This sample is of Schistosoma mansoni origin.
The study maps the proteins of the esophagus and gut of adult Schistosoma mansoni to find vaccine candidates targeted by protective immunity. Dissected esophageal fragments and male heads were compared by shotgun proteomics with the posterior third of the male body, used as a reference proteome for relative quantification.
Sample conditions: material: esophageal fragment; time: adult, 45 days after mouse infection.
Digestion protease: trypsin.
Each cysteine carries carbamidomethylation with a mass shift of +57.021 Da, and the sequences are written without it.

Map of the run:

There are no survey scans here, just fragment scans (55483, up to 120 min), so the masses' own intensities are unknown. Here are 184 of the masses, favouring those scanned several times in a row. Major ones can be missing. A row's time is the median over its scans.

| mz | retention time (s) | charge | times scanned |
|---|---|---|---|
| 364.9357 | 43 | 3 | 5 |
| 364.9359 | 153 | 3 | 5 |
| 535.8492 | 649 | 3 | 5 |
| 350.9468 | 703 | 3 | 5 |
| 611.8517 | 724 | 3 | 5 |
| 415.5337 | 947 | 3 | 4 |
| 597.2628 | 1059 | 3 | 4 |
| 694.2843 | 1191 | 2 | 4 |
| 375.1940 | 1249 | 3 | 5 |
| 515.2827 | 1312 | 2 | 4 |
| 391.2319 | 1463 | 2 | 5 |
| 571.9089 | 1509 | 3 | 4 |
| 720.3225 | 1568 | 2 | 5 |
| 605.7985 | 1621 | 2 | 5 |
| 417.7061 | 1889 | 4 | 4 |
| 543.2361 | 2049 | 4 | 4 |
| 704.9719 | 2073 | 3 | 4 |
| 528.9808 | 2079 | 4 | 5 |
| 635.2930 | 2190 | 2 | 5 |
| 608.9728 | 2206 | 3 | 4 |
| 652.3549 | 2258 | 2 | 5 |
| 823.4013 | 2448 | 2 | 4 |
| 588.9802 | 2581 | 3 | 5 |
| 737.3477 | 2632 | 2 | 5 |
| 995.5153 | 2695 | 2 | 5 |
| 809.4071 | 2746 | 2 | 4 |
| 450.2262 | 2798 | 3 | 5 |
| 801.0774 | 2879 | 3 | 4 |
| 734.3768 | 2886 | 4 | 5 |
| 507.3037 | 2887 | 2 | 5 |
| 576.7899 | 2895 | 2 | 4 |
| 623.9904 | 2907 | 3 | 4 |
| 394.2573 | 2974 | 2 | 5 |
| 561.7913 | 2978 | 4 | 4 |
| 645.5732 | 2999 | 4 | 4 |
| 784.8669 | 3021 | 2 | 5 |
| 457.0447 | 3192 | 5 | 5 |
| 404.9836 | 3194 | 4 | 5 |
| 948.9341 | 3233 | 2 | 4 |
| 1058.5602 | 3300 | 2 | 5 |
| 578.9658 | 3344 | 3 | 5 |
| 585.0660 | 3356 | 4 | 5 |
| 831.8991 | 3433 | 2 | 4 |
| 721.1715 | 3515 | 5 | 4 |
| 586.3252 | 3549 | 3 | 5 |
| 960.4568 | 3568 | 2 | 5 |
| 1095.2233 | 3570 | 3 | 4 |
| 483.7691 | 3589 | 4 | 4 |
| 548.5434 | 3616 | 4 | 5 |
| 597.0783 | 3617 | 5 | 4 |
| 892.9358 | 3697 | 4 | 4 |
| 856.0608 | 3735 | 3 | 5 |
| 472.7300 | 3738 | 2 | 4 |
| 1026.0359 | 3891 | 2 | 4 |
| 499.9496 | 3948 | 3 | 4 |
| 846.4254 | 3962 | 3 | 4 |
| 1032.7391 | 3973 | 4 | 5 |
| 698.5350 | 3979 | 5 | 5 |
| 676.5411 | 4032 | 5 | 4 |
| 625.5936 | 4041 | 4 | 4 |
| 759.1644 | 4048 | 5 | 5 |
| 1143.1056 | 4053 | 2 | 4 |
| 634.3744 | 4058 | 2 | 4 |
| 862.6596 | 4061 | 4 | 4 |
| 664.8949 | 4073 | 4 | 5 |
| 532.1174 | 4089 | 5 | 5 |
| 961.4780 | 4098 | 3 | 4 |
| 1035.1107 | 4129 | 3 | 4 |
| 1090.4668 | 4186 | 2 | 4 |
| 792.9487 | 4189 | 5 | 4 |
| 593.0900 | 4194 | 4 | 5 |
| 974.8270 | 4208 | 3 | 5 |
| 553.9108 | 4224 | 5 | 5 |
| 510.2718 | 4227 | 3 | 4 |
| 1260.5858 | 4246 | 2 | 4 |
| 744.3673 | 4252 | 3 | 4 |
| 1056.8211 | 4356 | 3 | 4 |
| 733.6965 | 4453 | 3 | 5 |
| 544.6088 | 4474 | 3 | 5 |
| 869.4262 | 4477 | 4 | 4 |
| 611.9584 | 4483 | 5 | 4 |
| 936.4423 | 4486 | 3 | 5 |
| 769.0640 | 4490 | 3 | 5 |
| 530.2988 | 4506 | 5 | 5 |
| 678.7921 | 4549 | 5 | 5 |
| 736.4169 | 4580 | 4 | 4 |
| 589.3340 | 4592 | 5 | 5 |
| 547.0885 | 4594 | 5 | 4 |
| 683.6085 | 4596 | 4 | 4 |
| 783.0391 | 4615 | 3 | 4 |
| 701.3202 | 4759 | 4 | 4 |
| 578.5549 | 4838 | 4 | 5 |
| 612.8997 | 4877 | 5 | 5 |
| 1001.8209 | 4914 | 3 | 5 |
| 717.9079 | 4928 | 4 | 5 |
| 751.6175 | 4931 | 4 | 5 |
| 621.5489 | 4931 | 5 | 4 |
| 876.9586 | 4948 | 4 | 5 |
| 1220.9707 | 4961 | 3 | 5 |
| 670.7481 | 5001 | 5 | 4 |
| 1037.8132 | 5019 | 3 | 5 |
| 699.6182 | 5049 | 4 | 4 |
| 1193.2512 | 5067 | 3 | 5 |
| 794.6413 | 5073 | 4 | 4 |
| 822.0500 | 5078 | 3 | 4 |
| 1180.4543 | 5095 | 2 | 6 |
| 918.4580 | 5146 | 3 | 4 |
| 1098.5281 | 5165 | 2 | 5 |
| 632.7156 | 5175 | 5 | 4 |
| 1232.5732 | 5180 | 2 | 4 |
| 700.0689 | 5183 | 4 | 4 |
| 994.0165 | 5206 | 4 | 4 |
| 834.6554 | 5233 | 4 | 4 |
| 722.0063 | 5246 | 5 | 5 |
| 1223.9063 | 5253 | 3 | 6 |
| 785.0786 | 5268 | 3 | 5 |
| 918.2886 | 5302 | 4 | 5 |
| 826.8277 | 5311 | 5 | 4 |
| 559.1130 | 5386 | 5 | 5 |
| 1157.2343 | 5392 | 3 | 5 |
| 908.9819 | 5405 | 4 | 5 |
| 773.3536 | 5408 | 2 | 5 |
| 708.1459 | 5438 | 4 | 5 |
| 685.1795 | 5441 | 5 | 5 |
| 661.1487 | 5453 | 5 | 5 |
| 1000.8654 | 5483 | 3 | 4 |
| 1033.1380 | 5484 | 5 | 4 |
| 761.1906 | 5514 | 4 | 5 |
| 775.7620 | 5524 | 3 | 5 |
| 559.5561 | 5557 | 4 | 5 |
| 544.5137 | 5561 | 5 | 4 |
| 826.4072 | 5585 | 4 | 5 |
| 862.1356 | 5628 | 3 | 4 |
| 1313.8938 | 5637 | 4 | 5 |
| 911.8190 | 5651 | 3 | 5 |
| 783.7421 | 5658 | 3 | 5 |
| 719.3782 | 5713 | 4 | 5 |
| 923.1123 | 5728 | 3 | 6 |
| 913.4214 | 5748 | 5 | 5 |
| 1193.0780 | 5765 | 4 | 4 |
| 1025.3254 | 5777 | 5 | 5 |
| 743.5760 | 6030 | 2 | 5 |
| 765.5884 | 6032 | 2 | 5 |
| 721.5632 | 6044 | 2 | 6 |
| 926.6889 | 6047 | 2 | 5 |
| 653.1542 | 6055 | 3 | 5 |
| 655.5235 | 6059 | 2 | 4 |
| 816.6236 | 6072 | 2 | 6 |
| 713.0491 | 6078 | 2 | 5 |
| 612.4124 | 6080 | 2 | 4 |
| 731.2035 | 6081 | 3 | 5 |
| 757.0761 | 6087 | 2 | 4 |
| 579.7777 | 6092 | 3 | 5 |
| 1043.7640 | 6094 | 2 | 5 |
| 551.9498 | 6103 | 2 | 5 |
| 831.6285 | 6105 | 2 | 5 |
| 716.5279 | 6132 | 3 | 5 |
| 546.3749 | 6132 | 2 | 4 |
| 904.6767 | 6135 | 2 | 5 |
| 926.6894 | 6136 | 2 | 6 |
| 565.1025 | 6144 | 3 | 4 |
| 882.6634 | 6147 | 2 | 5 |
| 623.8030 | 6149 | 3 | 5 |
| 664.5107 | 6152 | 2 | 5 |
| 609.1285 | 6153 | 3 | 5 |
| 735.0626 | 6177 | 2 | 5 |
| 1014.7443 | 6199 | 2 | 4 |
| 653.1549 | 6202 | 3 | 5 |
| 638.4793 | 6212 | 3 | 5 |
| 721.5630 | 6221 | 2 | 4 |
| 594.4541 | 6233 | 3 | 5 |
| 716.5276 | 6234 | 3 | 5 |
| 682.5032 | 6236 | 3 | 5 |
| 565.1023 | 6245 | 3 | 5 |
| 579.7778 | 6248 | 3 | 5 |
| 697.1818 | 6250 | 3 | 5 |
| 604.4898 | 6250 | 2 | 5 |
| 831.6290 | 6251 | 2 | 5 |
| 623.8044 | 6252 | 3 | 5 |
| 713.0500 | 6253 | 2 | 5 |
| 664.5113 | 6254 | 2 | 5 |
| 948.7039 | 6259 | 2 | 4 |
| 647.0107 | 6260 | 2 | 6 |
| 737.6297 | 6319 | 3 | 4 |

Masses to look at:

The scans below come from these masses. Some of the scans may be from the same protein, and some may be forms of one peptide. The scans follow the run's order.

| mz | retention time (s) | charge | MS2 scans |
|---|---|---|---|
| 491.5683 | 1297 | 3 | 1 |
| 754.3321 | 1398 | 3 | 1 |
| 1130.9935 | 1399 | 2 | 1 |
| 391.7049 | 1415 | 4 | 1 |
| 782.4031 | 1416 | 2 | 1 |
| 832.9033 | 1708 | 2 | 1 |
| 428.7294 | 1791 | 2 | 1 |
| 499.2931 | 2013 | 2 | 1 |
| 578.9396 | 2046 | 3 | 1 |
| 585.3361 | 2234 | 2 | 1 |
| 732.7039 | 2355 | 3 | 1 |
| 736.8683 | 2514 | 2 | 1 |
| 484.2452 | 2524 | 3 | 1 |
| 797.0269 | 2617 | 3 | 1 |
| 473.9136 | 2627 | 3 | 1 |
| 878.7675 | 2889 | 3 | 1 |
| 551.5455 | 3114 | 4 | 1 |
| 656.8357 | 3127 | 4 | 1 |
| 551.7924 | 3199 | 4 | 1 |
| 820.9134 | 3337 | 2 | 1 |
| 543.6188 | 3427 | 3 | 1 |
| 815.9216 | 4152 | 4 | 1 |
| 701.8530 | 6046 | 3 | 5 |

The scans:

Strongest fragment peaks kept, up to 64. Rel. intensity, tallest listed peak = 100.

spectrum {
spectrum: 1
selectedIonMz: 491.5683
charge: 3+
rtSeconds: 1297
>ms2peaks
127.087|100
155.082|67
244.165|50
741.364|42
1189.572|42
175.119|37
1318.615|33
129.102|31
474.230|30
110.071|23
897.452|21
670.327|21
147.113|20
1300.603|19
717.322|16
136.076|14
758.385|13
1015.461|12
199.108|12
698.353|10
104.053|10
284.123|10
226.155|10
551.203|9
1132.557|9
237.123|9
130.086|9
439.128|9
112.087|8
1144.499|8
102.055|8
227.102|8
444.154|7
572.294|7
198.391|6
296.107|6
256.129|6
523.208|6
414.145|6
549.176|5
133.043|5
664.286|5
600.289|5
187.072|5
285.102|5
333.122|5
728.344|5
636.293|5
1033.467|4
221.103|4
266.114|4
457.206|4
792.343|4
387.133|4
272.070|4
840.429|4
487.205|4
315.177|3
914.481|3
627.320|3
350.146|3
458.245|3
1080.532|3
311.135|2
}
Rank 1: GPEGSMGVAGRP[+15.9949]GER - 85%
From: Putative collagen alpha-1(I) chain (A0A3Q0KME1)
Fragment assignments:
imm. E 102.055
imm. M 104.053
imm. R-NH3 112.087
a2 127.087
b2 155.082
y1 175.119
int EG 187.072
int PE-CO 199.108
int PE 227.102
a3 256.129
b3-H2O 266.114
b3 284.123
int GSMG 333.122
y4-NH3 457.206
y4 474.230
y6-NH3 670.327
y7-NH3 741.364
y7 758.385
y8-NH3 840.429
y9-NH3 897.452
y9 914.481
y11 1132.557
y12 1189.572
y13-H2O 1300.603
y13 1318.615
Likely interfering peptide: HM[+15.9949]EHIQCYDPK/3 at m/z 491.88, with y1 147.113, y2 244.165, b2 285.102, b3 414.145, b4 551.203, b5 664.286, b6 792.343

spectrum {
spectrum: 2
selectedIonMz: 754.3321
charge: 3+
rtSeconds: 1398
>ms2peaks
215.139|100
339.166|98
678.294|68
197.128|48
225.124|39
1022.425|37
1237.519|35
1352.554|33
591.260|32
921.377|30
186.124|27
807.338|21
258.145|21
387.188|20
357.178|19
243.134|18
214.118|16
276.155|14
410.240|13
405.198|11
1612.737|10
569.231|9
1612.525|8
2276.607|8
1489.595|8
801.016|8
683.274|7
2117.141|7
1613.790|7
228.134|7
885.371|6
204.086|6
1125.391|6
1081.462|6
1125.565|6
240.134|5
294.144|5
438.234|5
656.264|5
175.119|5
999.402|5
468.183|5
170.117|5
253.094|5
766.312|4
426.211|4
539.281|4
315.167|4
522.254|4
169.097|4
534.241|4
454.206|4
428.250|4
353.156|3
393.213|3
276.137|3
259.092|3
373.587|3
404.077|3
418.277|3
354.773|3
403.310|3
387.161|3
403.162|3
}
Rank 1: ELNVTTNHDSQTNESGEEEK - 99%
From: serine--tRNA ligase (G4VIZ9)
Fragment assignments:
int NV-CO 186.124
int NV 214.118
a2 215.139
b2-H2O 225.124
int LN 228.134
b2 243.134
int HD 253.094
y2-H2O 258.145
int EE 259.092
y2 276.155
int NVT 315.167
b3-H2O 339.166
int TNH 353.156
b3 357.178
y3-H2O 387.188
y3 405.198
int LNVT 428.250
b4-H2O 438.234
int TTNH 454.206
int TNHD 468.183
y4 534.241
b5-H2O 539.281
y5 591.260
y6 678.294
y7 807.338
y8 921.377
y9 1022.425
y11 1237.519
y12 1352.554
y13 1489.595

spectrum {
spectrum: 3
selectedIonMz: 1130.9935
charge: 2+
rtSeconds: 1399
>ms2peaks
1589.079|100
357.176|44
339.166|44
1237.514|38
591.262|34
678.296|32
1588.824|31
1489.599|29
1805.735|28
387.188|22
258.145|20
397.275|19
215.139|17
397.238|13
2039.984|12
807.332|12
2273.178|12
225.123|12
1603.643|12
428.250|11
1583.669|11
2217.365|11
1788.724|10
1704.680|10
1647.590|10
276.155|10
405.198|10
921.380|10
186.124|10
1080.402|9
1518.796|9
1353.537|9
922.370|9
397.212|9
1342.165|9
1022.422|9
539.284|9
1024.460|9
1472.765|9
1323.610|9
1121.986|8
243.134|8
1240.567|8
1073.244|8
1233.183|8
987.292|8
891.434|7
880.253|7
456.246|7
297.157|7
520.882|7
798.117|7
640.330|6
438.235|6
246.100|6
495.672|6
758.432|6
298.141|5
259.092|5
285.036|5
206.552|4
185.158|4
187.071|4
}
Same neutral mass as scan 2, at another charge and at about the same time. Recurring here: that scan's y3, y5, y6, y7, y8, y9, y11 and y13.
Rank 1: ELNVTTNHDSQTNESGEEEK - 99%
From: serine--tRNA ligase (G4VIZ9)
Fragment assignments:
int GE 187.071
a2 215.139
b2-H2O 225.123
b2 243.134
y2-H2O 258.145
int EE 259.092
y2 276.155
b3-H2O 339.166
b3 357.176
y3-H2O 387.188
y3 405.198
a4 428.250
b4-H2O 438.235
b4 456.246
b5-H2O 539.284
y5 591.262
b6-H2O 640.330
y6 678.296
y7 807.332
b8-H2O 891.434
y8 921.380
y9 1022.422
b9 1024.460
p-H2O 2+ 1121.986
y11 1237.514
y13 1489.599
b14 1583.669
y14 1603.643
y15 1704.680
y16-NH3 1788.724
y16 1805.735

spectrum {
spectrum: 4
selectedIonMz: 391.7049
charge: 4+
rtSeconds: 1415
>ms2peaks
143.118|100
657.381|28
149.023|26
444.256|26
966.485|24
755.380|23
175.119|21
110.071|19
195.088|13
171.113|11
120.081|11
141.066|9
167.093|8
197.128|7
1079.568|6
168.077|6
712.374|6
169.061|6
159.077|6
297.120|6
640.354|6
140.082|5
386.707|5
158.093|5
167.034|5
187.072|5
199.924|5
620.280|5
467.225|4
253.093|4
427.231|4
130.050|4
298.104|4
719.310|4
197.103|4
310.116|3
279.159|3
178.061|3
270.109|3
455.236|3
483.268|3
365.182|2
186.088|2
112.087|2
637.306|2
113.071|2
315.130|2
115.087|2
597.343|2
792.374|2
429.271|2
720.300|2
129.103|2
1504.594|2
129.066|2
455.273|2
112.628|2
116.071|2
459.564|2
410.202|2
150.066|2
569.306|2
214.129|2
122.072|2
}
Rank 1: GIQGEIGHDGRP[+15.9949]GVR - 70%
From: Putative collagen alpha-1(I) chain (A0A3Q0KME1), if the peptide is right
Fragment assignments:
imm. H 110.071
imm. R-NH3 112.087
a2 143.118
y1-NH3 158.093
int GE-CO 159.077
int GH-CO 167.093
int GE-H2O 169.061
b2 171.113
y1 175.119
int QG 186.088
int GE 187.072
int GH 195.088
int GR 214.129
int HD 253.093
int QGE-H2O 297.120
int GHD 310.116
int QGE 315.130
y7 2+ 386.707
y4-NH3 427.231
y4 444.256
y8 2+ 455.236
b5-H2O 467.225
y6-NH3 640.354
y6 657.381
y7-NH3 755.380
y9 966.485
y10 1079.568

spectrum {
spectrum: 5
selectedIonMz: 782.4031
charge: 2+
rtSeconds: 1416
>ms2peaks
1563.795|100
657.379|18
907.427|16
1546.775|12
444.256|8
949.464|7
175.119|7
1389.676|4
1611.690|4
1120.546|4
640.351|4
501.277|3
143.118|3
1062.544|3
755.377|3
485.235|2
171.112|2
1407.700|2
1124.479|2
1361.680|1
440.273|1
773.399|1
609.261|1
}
Rank 1: GIQGEIGHDGRP[+15.9949]GVR - 40%
From: Putative collagen alpha-1(I) chain (A0A3Q0KME1), if the peptide is right
Fragment assignments:
a2 143.118
b2 171.112
y1 175.119
y4 444.256
b5 485.235
y6-NH3 640.351
y6 657.379
y7-NH3 755.377
p-H2O 2+ 773.399
b9 907.427
y9-NH3 949.464
y10-NH3 1062.544
b11 1120.546
b14 1389.676
p 1563.795

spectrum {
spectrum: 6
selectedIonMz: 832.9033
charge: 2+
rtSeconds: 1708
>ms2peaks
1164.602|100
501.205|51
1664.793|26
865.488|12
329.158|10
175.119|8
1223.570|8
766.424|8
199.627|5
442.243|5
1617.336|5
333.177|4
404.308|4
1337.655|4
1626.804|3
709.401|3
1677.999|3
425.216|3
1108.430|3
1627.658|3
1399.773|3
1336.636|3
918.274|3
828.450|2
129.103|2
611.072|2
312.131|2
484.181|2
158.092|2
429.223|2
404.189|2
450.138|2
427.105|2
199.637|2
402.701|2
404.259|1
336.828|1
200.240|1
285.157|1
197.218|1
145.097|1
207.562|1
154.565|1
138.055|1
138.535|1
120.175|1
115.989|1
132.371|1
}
Rank 1: GDRGDP[+15.9949]GEVGPLGPP[+15.9949]GR - 70%
From: Putative collagen alpha-1(I) chain (A0A3Q0KME1), if the peptide is right
Fragment assignments:
y1-NH3 158.092
y1 175.119
b3-NH3 312.131
b3 329.158
y4-NH3 425.216
y4 442.243
b5-NH3 484.181
b5 501.205
y7 709.401
y8 766.424
y9 865.488
y12 1164.602
b13 1223.570
y14 1336.636
p 1664.793

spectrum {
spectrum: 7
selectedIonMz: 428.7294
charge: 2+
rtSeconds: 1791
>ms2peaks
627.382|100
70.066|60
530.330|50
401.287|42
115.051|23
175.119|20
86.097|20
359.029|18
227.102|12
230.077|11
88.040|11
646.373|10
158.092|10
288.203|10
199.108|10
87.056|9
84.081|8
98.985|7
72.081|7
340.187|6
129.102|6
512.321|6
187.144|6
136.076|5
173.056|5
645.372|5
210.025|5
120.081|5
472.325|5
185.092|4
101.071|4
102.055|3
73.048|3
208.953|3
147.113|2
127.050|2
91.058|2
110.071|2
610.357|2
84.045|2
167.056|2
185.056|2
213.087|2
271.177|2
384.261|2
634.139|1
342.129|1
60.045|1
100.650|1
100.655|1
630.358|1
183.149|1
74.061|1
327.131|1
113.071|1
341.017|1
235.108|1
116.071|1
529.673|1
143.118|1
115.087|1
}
Rank 1: GGDPELIR - 99%
From: serine--tRNA ligase (G4VIZ9)
Fragment assignments:
imm. P 70.066
imm. E-H2O 84.045
imm. L/I 86.097
a2 87.056
imm. D 88.040
imm. E 102.055
b2 115.051
y1-NH3 158.092
int GD 173.056
y1 175.119
int DP-CO 185.092
int PE-CO 199.108
int DP 213.087
int PE 227.102
b3 230.077
y2-NH3 271.177
y2 288.203
b4 327.131
int PEL 340.187
int DPE 342.129
y3-NH3 384.261
y3 401.287
y4-H2O 512.321
y4 530.330
y5-NH3 610.357
y5 627.382

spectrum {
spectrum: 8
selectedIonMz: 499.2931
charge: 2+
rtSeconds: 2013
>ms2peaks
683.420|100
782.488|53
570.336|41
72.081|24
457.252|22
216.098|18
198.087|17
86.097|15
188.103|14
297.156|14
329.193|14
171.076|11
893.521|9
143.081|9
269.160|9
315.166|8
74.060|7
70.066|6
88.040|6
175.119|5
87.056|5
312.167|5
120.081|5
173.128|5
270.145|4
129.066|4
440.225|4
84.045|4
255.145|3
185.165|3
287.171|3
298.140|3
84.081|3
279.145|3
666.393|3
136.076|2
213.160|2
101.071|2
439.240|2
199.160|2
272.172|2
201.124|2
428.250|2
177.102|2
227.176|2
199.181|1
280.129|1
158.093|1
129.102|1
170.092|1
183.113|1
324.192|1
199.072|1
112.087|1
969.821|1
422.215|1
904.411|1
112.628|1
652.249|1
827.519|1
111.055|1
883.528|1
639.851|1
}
Rank 1: NTVLIQGPR - 99%
From: 60S ribosomal protein L18, putative (G4LUU2)
Fragment assignments:
imm. P 70.066
imm. V 72.081
imm. T 74.060
imm. Q-NH3 84.045
imm. L/I 86.097
a1 87.056
imm. Q 101.071
imm. R-NH3 112.087
y1-NH3 158.093
int TV-CO 173.128
y1 175.119
int TV-H2O 183.113
int VL-CO 185.165
a2 188.103
b2-H2O 198.087
b2-NH3 199.072
int LI-CO 199.181
int TV 201.124
int VL 213.160
b2 216.098
int LI 227.176
y2-NH3 255.145
y2 272.172
a3 287.171
b3-H2O 297.156
b3-NH3 298.140
y3-NH3 312.167
b3 315.166
y3 329.193
b4 428.250
y4-H2O 439.240
y4-NH3 440.225
y4 457.252
y5 570.336
y6-NH3 666.393
y6 683.420
y7 782.488
y8 883.528

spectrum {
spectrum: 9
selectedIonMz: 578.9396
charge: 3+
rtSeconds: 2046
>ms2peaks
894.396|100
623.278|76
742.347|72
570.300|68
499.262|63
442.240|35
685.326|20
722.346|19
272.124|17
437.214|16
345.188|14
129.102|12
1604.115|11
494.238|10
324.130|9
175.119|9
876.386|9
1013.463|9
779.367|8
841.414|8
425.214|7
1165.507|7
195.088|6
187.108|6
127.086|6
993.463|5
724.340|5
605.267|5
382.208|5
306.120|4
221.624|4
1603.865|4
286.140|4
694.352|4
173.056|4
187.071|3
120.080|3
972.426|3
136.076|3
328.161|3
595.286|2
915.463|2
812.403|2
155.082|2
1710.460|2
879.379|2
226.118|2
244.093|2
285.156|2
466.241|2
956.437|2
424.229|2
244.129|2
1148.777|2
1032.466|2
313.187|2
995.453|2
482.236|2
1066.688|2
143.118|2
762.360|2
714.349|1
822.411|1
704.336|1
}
Rank 1: HGELGEVGDVGDAGPP[+15.9949]GR - 75%
From: Putative collagen alpha-1(I) chain (A0A3Q0KME1), if the peptide is right
Fragment assignments:
int GP-CO 127.086
int GP 155.082
int GD 173.056
y1 175.119
int GE 187.071
b2 195.088
y4 2+ 221.624
int AGP 226.118
int GDA 244.093
int VGD 272.124
int GEV 286.140
b3-H2O 306.120
b3 324.130
y3-NH3 328.161
y3 345.188
y4-H2O 424.229
y4-NH3 425.214
b4 437.214
y4 442.240
a5 466.241
y5-NH3 482.236
b5 494.238
y5 499.262
y6 570.300
a6 595.286
b6-H2O 605.267
b6 623.278
y7 685.326
a7 694.352
b7-H2O 704.336
b7 722.346
y8-H2O 724.340
y8 742.347
b8 779.367
y9 841.414
b9-H2O 876.386
b9 894.396
y10 956.437
b10 993.463
y11-H2O 995.453
y11 1013.463
b11-H2O 1032.466
b12 1165.507

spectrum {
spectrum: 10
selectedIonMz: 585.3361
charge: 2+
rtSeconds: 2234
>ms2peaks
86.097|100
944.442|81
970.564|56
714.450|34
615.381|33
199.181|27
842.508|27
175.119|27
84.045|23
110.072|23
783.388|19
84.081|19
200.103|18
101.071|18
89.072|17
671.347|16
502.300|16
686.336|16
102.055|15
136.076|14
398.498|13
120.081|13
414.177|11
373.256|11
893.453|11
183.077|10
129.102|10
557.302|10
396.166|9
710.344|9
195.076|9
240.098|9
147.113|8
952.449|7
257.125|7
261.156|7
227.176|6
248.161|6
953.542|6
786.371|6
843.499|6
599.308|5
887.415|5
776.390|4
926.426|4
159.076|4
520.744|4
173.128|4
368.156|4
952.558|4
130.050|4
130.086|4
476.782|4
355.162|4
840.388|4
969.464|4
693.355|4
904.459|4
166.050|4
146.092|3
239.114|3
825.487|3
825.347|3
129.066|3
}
Rank 1: AQQQVLEVVR - 99%
From: Nuclear pore complex protein Nup98-Nup96 (A0A5K4FAZ2)
Fragment assignments:
imm. E-H2O 84.045
imm. L/I 86.097
imm. Q 101.071
imm. E 102.055
y1 175.119
b2-NH3 183.077
b2 200.103
y3 373.256
y8-H2O 2+ 476.782
y4 502.300
y5 615.381
y6 714.450
y7-NH3 825.487
y7 842.508
y8-H2O 952.558
y8-NH3 953.542
y8 970.564

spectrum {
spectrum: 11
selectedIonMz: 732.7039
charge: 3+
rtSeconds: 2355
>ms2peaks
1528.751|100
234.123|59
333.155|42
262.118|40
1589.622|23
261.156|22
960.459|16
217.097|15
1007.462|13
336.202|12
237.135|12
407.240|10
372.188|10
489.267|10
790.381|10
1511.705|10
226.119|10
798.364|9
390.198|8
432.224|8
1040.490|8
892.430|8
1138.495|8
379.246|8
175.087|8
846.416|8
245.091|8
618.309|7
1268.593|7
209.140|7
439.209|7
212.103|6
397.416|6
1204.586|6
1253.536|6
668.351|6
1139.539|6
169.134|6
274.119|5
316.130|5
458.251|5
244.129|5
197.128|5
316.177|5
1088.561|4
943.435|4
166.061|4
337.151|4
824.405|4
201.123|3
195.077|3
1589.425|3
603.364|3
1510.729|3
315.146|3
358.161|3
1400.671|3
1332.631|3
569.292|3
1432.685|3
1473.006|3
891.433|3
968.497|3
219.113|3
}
Rank 1: NFAVVHPVEDKNDLEVENK - 99%
From: serine--tRNA ligase (G4VIZ9)
Fragment assignments:
int PV-CO 169.134
int PV 197.128
int VH-CO 209.140
int FA 219.113
a2 234.123
int VH 237.135
y2-NH3 244.129
b2-NH3 245.091
y2 261.156
b2 262.118
b3-H2O 315.146
b3-NH3 316.130
b3 333.155
int VVH 336.202
int DLE 358.161
y3-H2O 372.188
y3 390.198
int AVVH 407.240
b4 432.224
y4 489.267
int PVEDK 569.292
y5 618.309
b6 668.351
y14-H2O 2+ 824.405
y7 846.416
y8-NH3 943.435
y8 960.459
y9 1088.561
y11 1332.631
y13-H2O 1510.729
y13 1528.751

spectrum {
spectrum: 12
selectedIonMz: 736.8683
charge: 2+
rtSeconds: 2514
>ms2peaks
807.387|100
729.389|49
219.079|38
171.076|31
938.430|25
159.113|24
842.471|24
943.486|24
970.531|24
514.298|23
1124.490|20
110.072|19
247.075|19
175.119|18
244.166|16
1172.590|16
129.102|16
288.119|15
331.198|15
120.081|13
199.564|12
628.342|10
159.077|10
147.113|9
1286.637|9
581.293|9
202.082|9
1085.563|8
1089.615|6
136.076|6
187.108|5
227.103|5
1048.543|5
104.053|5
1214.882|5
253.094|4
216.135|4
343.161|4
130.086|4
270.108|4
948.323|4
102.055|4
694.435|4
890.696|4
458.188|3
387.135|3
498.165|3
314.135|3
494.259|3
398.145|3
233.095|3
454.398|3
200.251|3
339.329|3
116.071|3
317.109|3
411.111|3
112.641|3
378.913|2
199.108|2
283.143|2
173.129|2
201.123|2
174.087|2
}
Rank 1: SVNSDQITNPLER - 99%
From: Putative golgin-84 (G4V875)
Fragment assignments:
imm. E 102.055
a2 159.113
y1 175.119
b2 187.108
b3-H2O 283.143
int NSD 317.109
y4 514.298
y5 628.342
y6 729.389
y7 842.471
y8 970.531
y9 1085.563
y10 1172.590
y11 1286.637

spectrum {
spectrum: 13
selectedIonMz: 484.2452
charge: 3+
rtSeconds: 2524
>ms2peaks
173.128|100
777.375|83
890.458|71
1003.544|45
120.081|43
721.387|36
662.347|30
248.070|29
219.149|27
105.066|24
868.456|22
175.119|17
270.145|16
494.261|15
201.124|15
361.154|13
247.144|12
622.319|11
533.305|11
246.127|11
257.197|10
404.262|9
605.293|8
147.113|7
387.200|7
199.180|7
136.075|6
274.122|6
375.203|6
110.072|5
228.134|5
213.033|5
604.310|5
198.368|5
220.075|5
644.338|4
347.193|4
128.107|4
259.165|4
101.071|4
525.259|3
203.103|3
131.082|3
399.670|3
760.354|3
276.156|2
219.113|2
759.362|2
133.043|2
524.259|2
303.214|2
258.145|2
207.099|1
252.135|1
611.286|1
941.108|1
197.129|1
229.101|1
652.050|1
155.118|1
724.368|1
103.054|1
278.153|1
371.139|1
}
Rank 1: SLSCLIDEETKR - 99%
From: serine--tRNA ligase (G4VIZ9)
Fragment assignments:
imm. C(cam) 133.043
a2 173.128
y1 175.119
b2 201.124
int SC-CO 220.075
int CL-CO 246.127
int SC 248.070
b3-H2O 270.145
int CL 274.122
y2 303.214
int LSC 361.154
y3 404.262
y4 533.305
y5-H2O 644.338
y5 662.347
y6-H2O 759.362
y6-NH3 760.354
y6 777.375
y7 890.458
y8 1003.544

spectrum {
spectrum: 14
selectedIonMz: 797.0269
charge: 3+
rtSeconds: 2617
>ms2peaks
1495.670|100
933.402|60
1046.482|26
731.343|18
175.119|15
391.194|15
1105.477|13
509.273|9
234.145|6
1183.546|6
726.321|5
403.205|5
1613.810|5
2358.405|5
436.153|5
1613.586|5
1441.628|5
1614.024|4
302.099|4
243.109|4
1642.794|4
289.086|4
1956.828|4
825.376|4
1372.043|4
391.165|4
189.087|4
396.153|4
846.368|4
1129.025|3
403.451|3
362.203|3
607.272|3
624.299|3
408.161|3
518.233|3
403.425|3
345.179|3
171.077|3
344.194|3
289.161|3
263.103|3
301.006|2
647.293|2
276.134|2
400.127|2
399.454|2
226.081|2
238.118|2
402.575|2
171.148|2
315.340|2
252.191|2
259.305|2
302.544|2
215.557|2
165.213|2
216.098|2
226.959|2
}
Rank 1: STNQQEFLEEHISDNVDNNR - 99%
From: Putative golgin-84 (G4V875)
Fragment assignments:
b2-H2O 171.077
y1 175.119
b2 189.087
y2 289.161
int EEH 396.153
y3 403.205
y4 518.233
y6 731.343
y7 846.368
y8 933.402
y9 1046.482
y10 1183.546
y12 1441.628

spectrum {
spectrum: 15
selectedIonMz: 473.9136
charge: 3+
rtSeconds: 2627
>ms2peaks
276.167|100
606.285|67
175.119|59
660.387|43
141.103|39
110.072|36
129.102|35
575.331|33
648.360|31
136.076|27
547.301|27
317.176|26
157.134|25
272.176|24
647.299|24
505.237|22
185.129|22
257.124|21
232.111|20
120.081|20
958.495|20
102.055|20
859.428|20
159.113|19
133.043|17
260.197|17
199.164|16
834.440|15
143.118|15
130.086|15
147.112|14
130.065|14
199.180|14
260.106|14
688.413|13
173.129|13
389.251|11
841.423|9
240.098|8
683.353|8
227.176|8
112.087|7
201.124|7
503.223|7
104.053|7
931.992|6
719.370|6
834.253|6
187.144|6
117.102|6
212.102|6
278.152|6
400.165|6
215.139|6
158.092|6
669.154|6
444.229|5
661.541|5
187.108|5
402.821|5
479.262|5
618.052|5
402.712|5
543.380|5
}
Rank 1: IAVCVGTITNDTR - 99%
From: 60S ribosomal protein L18, putative (G4LUU2)
Fragment assignments:
imm. R-NH3 112.087
imm. C(cam) 133.043
a2 157.134
y1-NH3 158.092
y1 175.119
b2 185.129
y2 276.167
b4 444.229
y4 505.237
y5 606.285
b7-H2O 683.353
y6 719.370
y8-H2O 859.428
y9-H2O 958.495

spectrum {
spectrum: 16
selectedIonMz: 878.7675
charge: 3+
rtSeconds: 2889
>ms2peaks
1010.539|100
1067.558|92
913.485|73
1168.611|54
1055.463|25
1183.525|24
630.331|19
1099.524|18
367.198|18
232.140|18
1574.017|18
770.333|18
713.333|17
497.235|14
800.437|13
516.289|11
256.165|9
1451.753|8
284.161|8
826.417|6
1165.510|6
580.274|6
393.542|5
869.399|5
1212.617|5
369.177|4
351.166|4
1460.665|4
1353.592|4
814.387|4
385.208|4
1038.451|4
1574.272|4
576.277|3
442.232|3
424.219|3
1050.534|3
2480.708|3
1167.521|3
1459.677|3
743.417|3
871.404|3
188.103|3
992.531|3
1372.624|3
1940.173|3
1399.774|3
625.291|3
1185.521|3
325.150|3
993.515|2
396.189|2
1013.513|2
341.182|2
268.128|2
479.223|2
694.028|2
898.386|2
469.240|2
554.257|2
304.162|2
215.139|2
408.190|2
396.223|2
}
Rank 1: GAP[+15.9949]GPTGATGDVGEP[+15.9949]GLTGPP[+15.9949]GLNGNIGR - 65%
From: Putative collagen alpha-1(I) chain (A0A3Q0KME1), if the peptide is right
Fragment assignments:
int LT 215.139
y2 232.140
int P[+15.9949]GP 268.128
int P[+15.9949]GL 284.161
int GPP[+15.9949]G 325.150
int P[+15.9949]GPT 369.177
int P[+15.9949]GLT 385.208
b5 396.189
int P[+15.9949]GLTG 442.232
a6 469.240
b6-H2O 479.223
b6 497.235
y5 516.289
b7 554.257
b8 625.291
y6 630.331
y7 743.417
y8 800.437
b11 898.386
y9 913.485
y10-NH3 993.515
y10 1010.539
y11-NH3 1050.534
y11 1067.558
b14-H2O 1165.510
y12 1168.611
b14 1183.525
b16 1353.592
y15 1451.753

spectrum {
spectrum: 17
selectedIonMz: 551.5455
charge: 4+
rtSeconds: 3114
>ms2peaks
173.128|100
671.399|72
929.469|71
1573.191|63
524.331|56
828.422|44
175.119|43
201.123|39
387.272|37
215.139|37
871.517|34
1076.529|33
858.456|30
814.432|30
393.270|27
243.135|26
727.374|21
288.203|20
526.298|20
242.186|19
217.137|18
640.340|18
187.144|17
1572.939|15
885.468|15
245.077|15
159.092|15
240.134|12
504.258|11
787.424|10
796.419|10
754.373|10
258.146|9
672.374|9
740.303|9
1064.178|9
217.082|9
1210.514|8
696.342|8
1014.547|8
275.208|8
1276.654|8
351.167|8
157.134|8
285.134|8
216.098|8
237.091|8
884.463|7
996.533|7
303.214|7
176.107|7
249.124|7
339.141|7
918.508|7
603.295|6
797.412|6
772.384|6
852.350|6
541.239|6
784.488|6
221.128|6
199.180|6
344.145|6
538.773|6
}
Rank 1: IEDKLNTLSLFTTSNHIEK - 99%
From: serine--tRNA ligase (G4VIZ9)
Fragment assignments:
y4 3+ 176.107
a2 215.139
b2 243.135
y2-H2O 258.146
int SNH 339.141
y4 526.298
y9 2+ 538.773
y5 640.340
y6 727.374
b7-H2O 796.419
b7-NH3 797.412
b7 814.432
y7 828.422
y8 929.469
b9-H2O 996.533
b9 1014.547
y9 1076.529
y11 1276.654

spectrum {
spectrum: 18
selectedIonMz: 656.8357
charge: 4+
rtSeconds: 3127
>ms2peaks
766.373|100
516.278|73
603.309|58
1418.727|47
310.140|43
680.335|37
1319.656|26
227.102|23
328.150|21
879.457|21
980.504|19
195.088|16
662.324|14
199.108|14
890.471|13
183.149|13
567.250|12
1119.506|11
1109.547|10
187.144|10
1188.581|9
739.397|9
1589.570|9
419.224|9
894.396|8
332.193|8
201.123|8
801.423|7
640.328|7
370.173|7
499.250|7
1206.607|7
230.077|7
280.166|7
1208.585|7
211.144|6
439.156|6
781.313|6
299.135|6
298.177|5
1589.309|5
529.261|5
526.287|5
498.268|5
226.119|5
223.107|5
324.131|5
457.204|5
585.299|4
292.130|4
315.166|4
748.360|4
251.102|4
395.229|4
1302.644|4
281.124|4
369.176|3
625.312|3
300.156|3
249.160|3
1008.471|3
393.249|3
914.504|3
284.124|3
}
Rank 1: GHEDKIPISIDNVPETIYSPSNAK - 99%
From: serine--tRNA ligase (G4VIZ9)
Fragment assignments:
int IP-CO 183.149
b2 195.088
int PE-CO 199.108
y2-NH3 201.123
int IP 211.144
int YS-CO 223.107
int PE 227.102
int DN 230.077
int YS 251.102
int PIS-H2O 280.166
int PSN-H2O 281.124
int PIS 298.177
int PSN 299.135
int PET-H2O 310.140
y3-NH3 315.166
b3 324.131
int PET 328.150
y3 332.193
int PSNA 370.173
y4 419.224
b4 439.156
y5-H2O 498.268
y5-NH3 499.250
y5 516.278
int PISID 526.287
b5 567.250
y6-H2O 585.299
y6 603.309
int PISIDN 640.328
b6-H2O 662.324
b6 680.335
y7-H2O 748.360
y7 766.373
y8 879.457
b8 890.471
y9 980.504
y10 1109.547
b11-NH3 1188.581
y11 1206.607
b12-NH3 1302.644
b12 1319.656
b13 1418.727

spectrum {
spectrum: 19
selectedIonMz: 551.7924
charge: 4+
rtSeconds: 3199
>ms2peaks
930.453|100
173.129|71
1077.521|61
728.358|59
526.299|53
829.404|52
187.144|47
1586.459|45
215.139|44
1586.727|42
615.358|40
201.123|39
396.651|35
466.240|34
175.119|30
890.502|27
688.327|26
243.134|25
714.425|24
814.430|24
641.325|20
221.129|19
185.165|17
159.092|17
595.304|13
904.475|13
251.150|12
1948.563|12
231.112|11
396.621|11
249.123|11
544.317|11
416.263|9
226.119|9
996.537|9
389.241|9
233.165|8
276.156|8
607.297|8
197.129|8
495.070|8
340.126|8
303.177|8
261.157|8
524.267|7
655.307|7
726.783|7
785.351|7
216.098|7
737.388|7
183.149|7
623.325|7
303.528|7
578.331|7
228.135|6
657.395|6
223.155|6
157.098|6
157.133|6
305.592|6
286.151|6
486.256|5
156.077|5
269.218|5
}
Compared with scan 17, the neutral mass is about 0.99 Da heavier. The peaks in common include that scan's b2, b7 and y4. Moved by the same mass: scan 17's y5 to 641.325, y6 to 728.358, y7 to 829.404, y8 to 930.453, y9 to 1077.521.
Rank 1: IEDKLNTLSLFTTSN[+0.9840]HIEK - 99%
From: serine--tRNA ligase (G4VIZ9)
Fragment assignments:
a2 215.139
b2 243.134
y2 276.156
int SN[+0.9840]H 340.126
y3 389.241
b4 486.256
y4 526.299
y5 641.325
y6 728.358
y13-H2O 2+ 737.388
b7 814.430
y7 829.404
y8 930.453
b9-H2O 996.537
y9 1077.521

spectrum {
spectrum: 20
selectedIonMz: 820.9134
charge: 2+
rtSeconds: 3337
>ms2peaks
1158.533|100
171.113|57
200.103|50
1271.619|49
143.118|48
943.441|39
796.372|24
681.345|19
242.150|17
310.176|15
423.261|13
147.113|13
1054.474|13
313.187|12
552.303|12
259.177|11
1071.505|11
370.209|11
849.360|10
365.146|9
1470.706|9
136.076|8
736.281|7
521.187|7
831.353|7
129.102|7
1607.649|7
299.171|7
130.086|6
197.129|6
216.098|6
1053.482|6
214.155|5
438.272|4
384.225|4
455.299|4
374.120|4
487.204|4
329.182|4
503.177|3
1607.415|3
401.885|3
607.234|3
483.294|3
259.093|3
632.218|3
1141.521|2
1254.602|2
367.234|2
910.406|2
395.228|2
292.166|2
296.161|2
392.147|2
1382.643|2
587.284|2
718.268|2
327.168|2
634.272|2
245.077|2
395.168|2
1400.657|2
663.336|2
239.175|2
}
Rank 1: AVAQLSQFDEELYK - 99%
From: serine--tRNA ligase (G4VIZ9)
Fragment assignments:
y1-H2O 129.102
y1-NH3 130.086
imm. Y 136.076
a2 143.118
y1 147.113
b2 171.113
int AQ 200.103
a3 214.155
int SQ 216.098
b3 242.150
int DE 245.077
int EE 259.093
y2-H2O 292.166
int VAQ 299.171
y2 310.176
int AQL 313.187
int QLS 329.182
b4 370.209
int DEE 374.120
int FDE 392.147
y3 423.261
a5 455.299
b5 483.294
int DEEL 487.204
int FDEE 521.187
y4 552.303
y5-H2O 663.336
y5 681.345
y6 796.372
y7 943.441
y8-H2O 1053.482
y8-NH3 1054.474
y8 1071.505
y9 1158.533
y10 1271.619
y11-NH3 1382.643
y12 1470.706

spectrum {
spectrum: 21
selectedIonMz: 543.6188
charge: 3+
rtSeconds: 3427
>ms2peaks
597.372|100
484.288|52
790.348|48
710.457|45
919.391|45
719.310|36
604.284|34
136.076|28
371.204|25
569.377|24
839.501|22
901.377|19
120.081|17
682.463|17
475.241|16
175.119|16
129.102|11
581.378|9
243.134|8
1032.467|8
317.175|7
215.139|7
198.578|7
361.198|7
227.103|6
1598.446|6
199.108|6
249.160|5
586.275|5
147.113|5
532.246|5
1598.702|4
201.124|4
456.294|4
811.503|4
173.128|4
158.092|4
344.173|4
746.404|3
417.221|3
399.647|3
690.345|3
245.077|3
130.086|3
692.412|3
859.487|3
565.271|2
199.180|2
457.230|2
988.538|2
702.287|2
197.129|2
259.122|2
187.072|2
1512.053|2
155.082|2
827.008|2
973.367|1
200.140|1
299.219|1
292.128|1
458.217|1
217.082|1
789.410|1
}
Rank 1: RVDLLLEADENWR - 99%
From: serine--tRNA ligase (G4VIZ9)
Fragment assignments:
b2-NH3 2+ 120.081
y1-NH3 158.092
y1 175.119
int AD 187.072
int LE-CO 215.139
int DE-CO 217.082
int LE 243.134
int DE 245.077
y2-NH3 344.173
y2 361.198
b3 371.204
a4 456.294
y3-H2O 457.230
y3-NH3 458.217
y3 475.241
b4 484.288
a5 569.377
y4-H2O 586.275
b5 597.372
y4 604.284
a6 682.463
y5-NH3 702.287
b6 710.457
y5 719.310
y6 790.348
a7 811.503
b7 839.501
y7-H2O 901.377
y7 919.391
y8 1032.467

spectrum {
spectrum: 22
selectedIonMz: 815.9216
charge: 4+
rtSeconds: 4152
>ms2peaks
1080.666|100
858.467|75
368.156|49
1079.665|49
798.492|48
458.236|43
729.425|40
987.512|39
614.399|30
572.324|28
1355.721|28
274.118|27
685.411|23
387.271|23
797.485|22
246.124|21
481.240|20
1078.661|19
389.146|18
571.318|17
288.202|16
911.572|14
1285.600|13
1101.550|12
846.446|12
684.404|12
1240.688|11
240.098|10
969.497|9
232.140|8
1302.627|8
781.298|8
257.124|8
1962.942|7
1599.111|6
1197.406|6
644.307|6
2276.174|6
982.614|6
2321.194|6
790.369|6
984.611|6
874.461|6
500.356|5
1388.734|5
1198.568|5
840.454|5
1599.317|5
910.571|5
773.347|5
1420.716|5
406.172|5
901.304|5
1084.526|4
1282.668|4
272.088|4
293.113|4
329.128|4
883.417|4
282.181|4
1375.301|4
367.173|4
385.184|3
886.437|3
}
Rank 1: QQQLYEIGNLLHPDVPISNNEEDNLVIR - 90%
From: serine--tRNA ligase (G4VIZ9)
Fragment assignments:
b2-NH3 240.098
b2 257.124
y2 288.202
int YE 293.113
b3-H2O 367.173
b3-NH3 368.156
b3 385.184
y3 387.271
b4-NH3 481.240
y4 500.356
y5 614.399
b5-NH3 644.307
y6 729.425
b6-NH3 773.347
b6 790.369
y7-H2O 840.454
y7 858.467
b7-NH3 886.437
y8-H2O 969.497
y8 987.512
y9-NH3 1084.526
y9 1101.550
y10-NH3 1198.568
b11-H2O 1282.668
y11-NH3 1285.600
y11 1302.627
b12-NH3 1420.716

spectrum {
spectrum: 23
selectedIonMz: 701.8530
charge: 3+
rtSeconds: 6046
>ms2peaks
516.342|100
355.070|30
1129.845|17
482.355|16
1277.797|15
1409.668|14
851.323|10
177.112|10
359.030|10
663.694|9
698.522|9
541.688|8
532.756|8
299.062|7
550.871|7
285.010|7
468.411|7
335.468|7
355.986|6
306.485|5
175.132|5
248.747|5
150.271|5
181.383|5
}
Rank 1: unassigned

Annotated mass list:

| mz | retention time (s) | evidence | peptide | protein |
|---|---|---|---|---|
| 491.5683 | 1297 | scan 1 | GPEGSMGVAGRP[+15.9949]GER | Putative collagen alpha-1(I) chain (A0A3Q0KME1) |
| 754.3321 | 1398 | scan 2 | ELNVTTNHDSQTNESGEEEK | serine--tRNA ligase (G4VIZ9) |
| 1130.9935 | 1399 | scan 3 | ELNVTTNHDSQTNESGEEEK | serine--tRNA ligase (G4VIZ9) |
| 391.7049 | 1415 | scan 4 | GIQGEIGHDGRP[+15.9949]GVR (uncertain) | Putative collagen alpha-1(I) chain (A0A3Q0KME1), if the peptide is right |
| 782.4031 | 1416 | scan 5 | GIQGEIGHDGRP[+15.9949]GVR (only a guess) | Putative collagen alpha-1(I) chain (A0A3Q0KME1), if the peptide is right |
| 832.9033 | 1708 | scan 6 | GDRGDP[+15.9949]GEVGPLGPP[+15.9949]GR (uncertain) | Putative collagen alpha-1(I) chain (A0A3Q0KME1), if the peptide is right |
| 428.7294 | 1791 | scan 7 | GGDPELIR | serine--tRNA ligase (G4VIZ9) |
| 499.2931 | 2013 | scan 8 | NTVLIQGPR | 60S ribosomal protein L18, putative (G4LUU2) |
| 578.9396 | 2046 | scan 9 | HGELGEVGDVGDAGPP[+15.9949]GR (uncertain) | Putative collagen alpha-1(I) chain (A0A3Q0KME1), if the peptide is right |
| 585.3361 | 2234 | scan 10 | AQQQVLEVVR | Nuclear pore complex protein Nup98-Nup96 (A0A5K4FAZ2) |
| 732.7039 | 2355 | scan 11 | NFAVVHPVEDKNDLEVENK | serine--tRNA ligase (G4VIZ9) |
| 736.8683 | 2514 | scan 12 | SVNSDQITNPLER | Putative golgin-84 (G4V875) |
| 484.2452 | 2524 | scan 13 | SLSCLIDEETKR | serine--tRNA ligase (G4VIZ9) |
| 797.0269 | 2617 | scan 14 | STNQQEFLEEHISDNVDNNR | Putative golgin-84 (G4V875) |
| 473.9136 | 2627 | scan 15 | IAVCVGTITNDTR | 60S ribosomal protein L18, putative (G4LUU2) |
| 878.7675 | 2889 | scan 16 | GAP[+15.9949]GPTGATGDVGEP[+15.9949]GLTGPP[+15.9949]GLNGNIGR (uncertain) | Putative collagen alpha-1(I) chain (A0A3Q0KME1), if the peptide is right |
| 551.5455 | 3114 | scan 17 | IEDKLNTLSLFTTSNHIEK | serine--tRNA ligase (G4VIZ9) |
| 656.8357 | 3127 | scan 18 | GHEDKIPISIDNVPETIYSPSNAK | serine--tRNA ligase (G4VIZ9) |
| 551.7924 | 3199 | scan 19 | IEDKLNTLSLFTTSN[+0.9840]HIEK | serine--tRNA ligase (G4VIZ9) |
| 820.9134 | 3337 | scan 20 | AVAQLSQFDEELYK | serine--tRNA ligase (G4VIZ9) |
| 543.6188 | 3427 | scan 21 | RVDLLLEADENWR | serine--tRNA ligase (G4VIZ9) |
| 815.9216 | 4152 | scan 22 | QQQLYEIGNLLHPDVPISNNEEDNLVIR | serine--tRNA ligase (G4VIZ9) |
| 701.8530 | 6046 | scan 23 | unknown | - |

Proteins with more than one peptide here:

- Scans 2, 3, 7, 11, 13, 17, 18, 19, 20, 21 and 22: 9 peptides of serine--tRNA ligase (G4VIZ9). These scans cover residues 13-20, 32-44, 107-118, 131-158, 237-250, 256-275, 481-504, 543-561 and 567-585 of its 619 residues.
- Scans 8 and 15: 2 peptides of 60S ribosomal protein L18, putative (G4LUU2). These scans cover residues 79-91 and 135-143 of its 188 residues.
- Scans 12 and 14: 2 peptides of Putative golgin-84 (G4V875). These scans cover residues 28-47 and 155-167 of its 732 residues.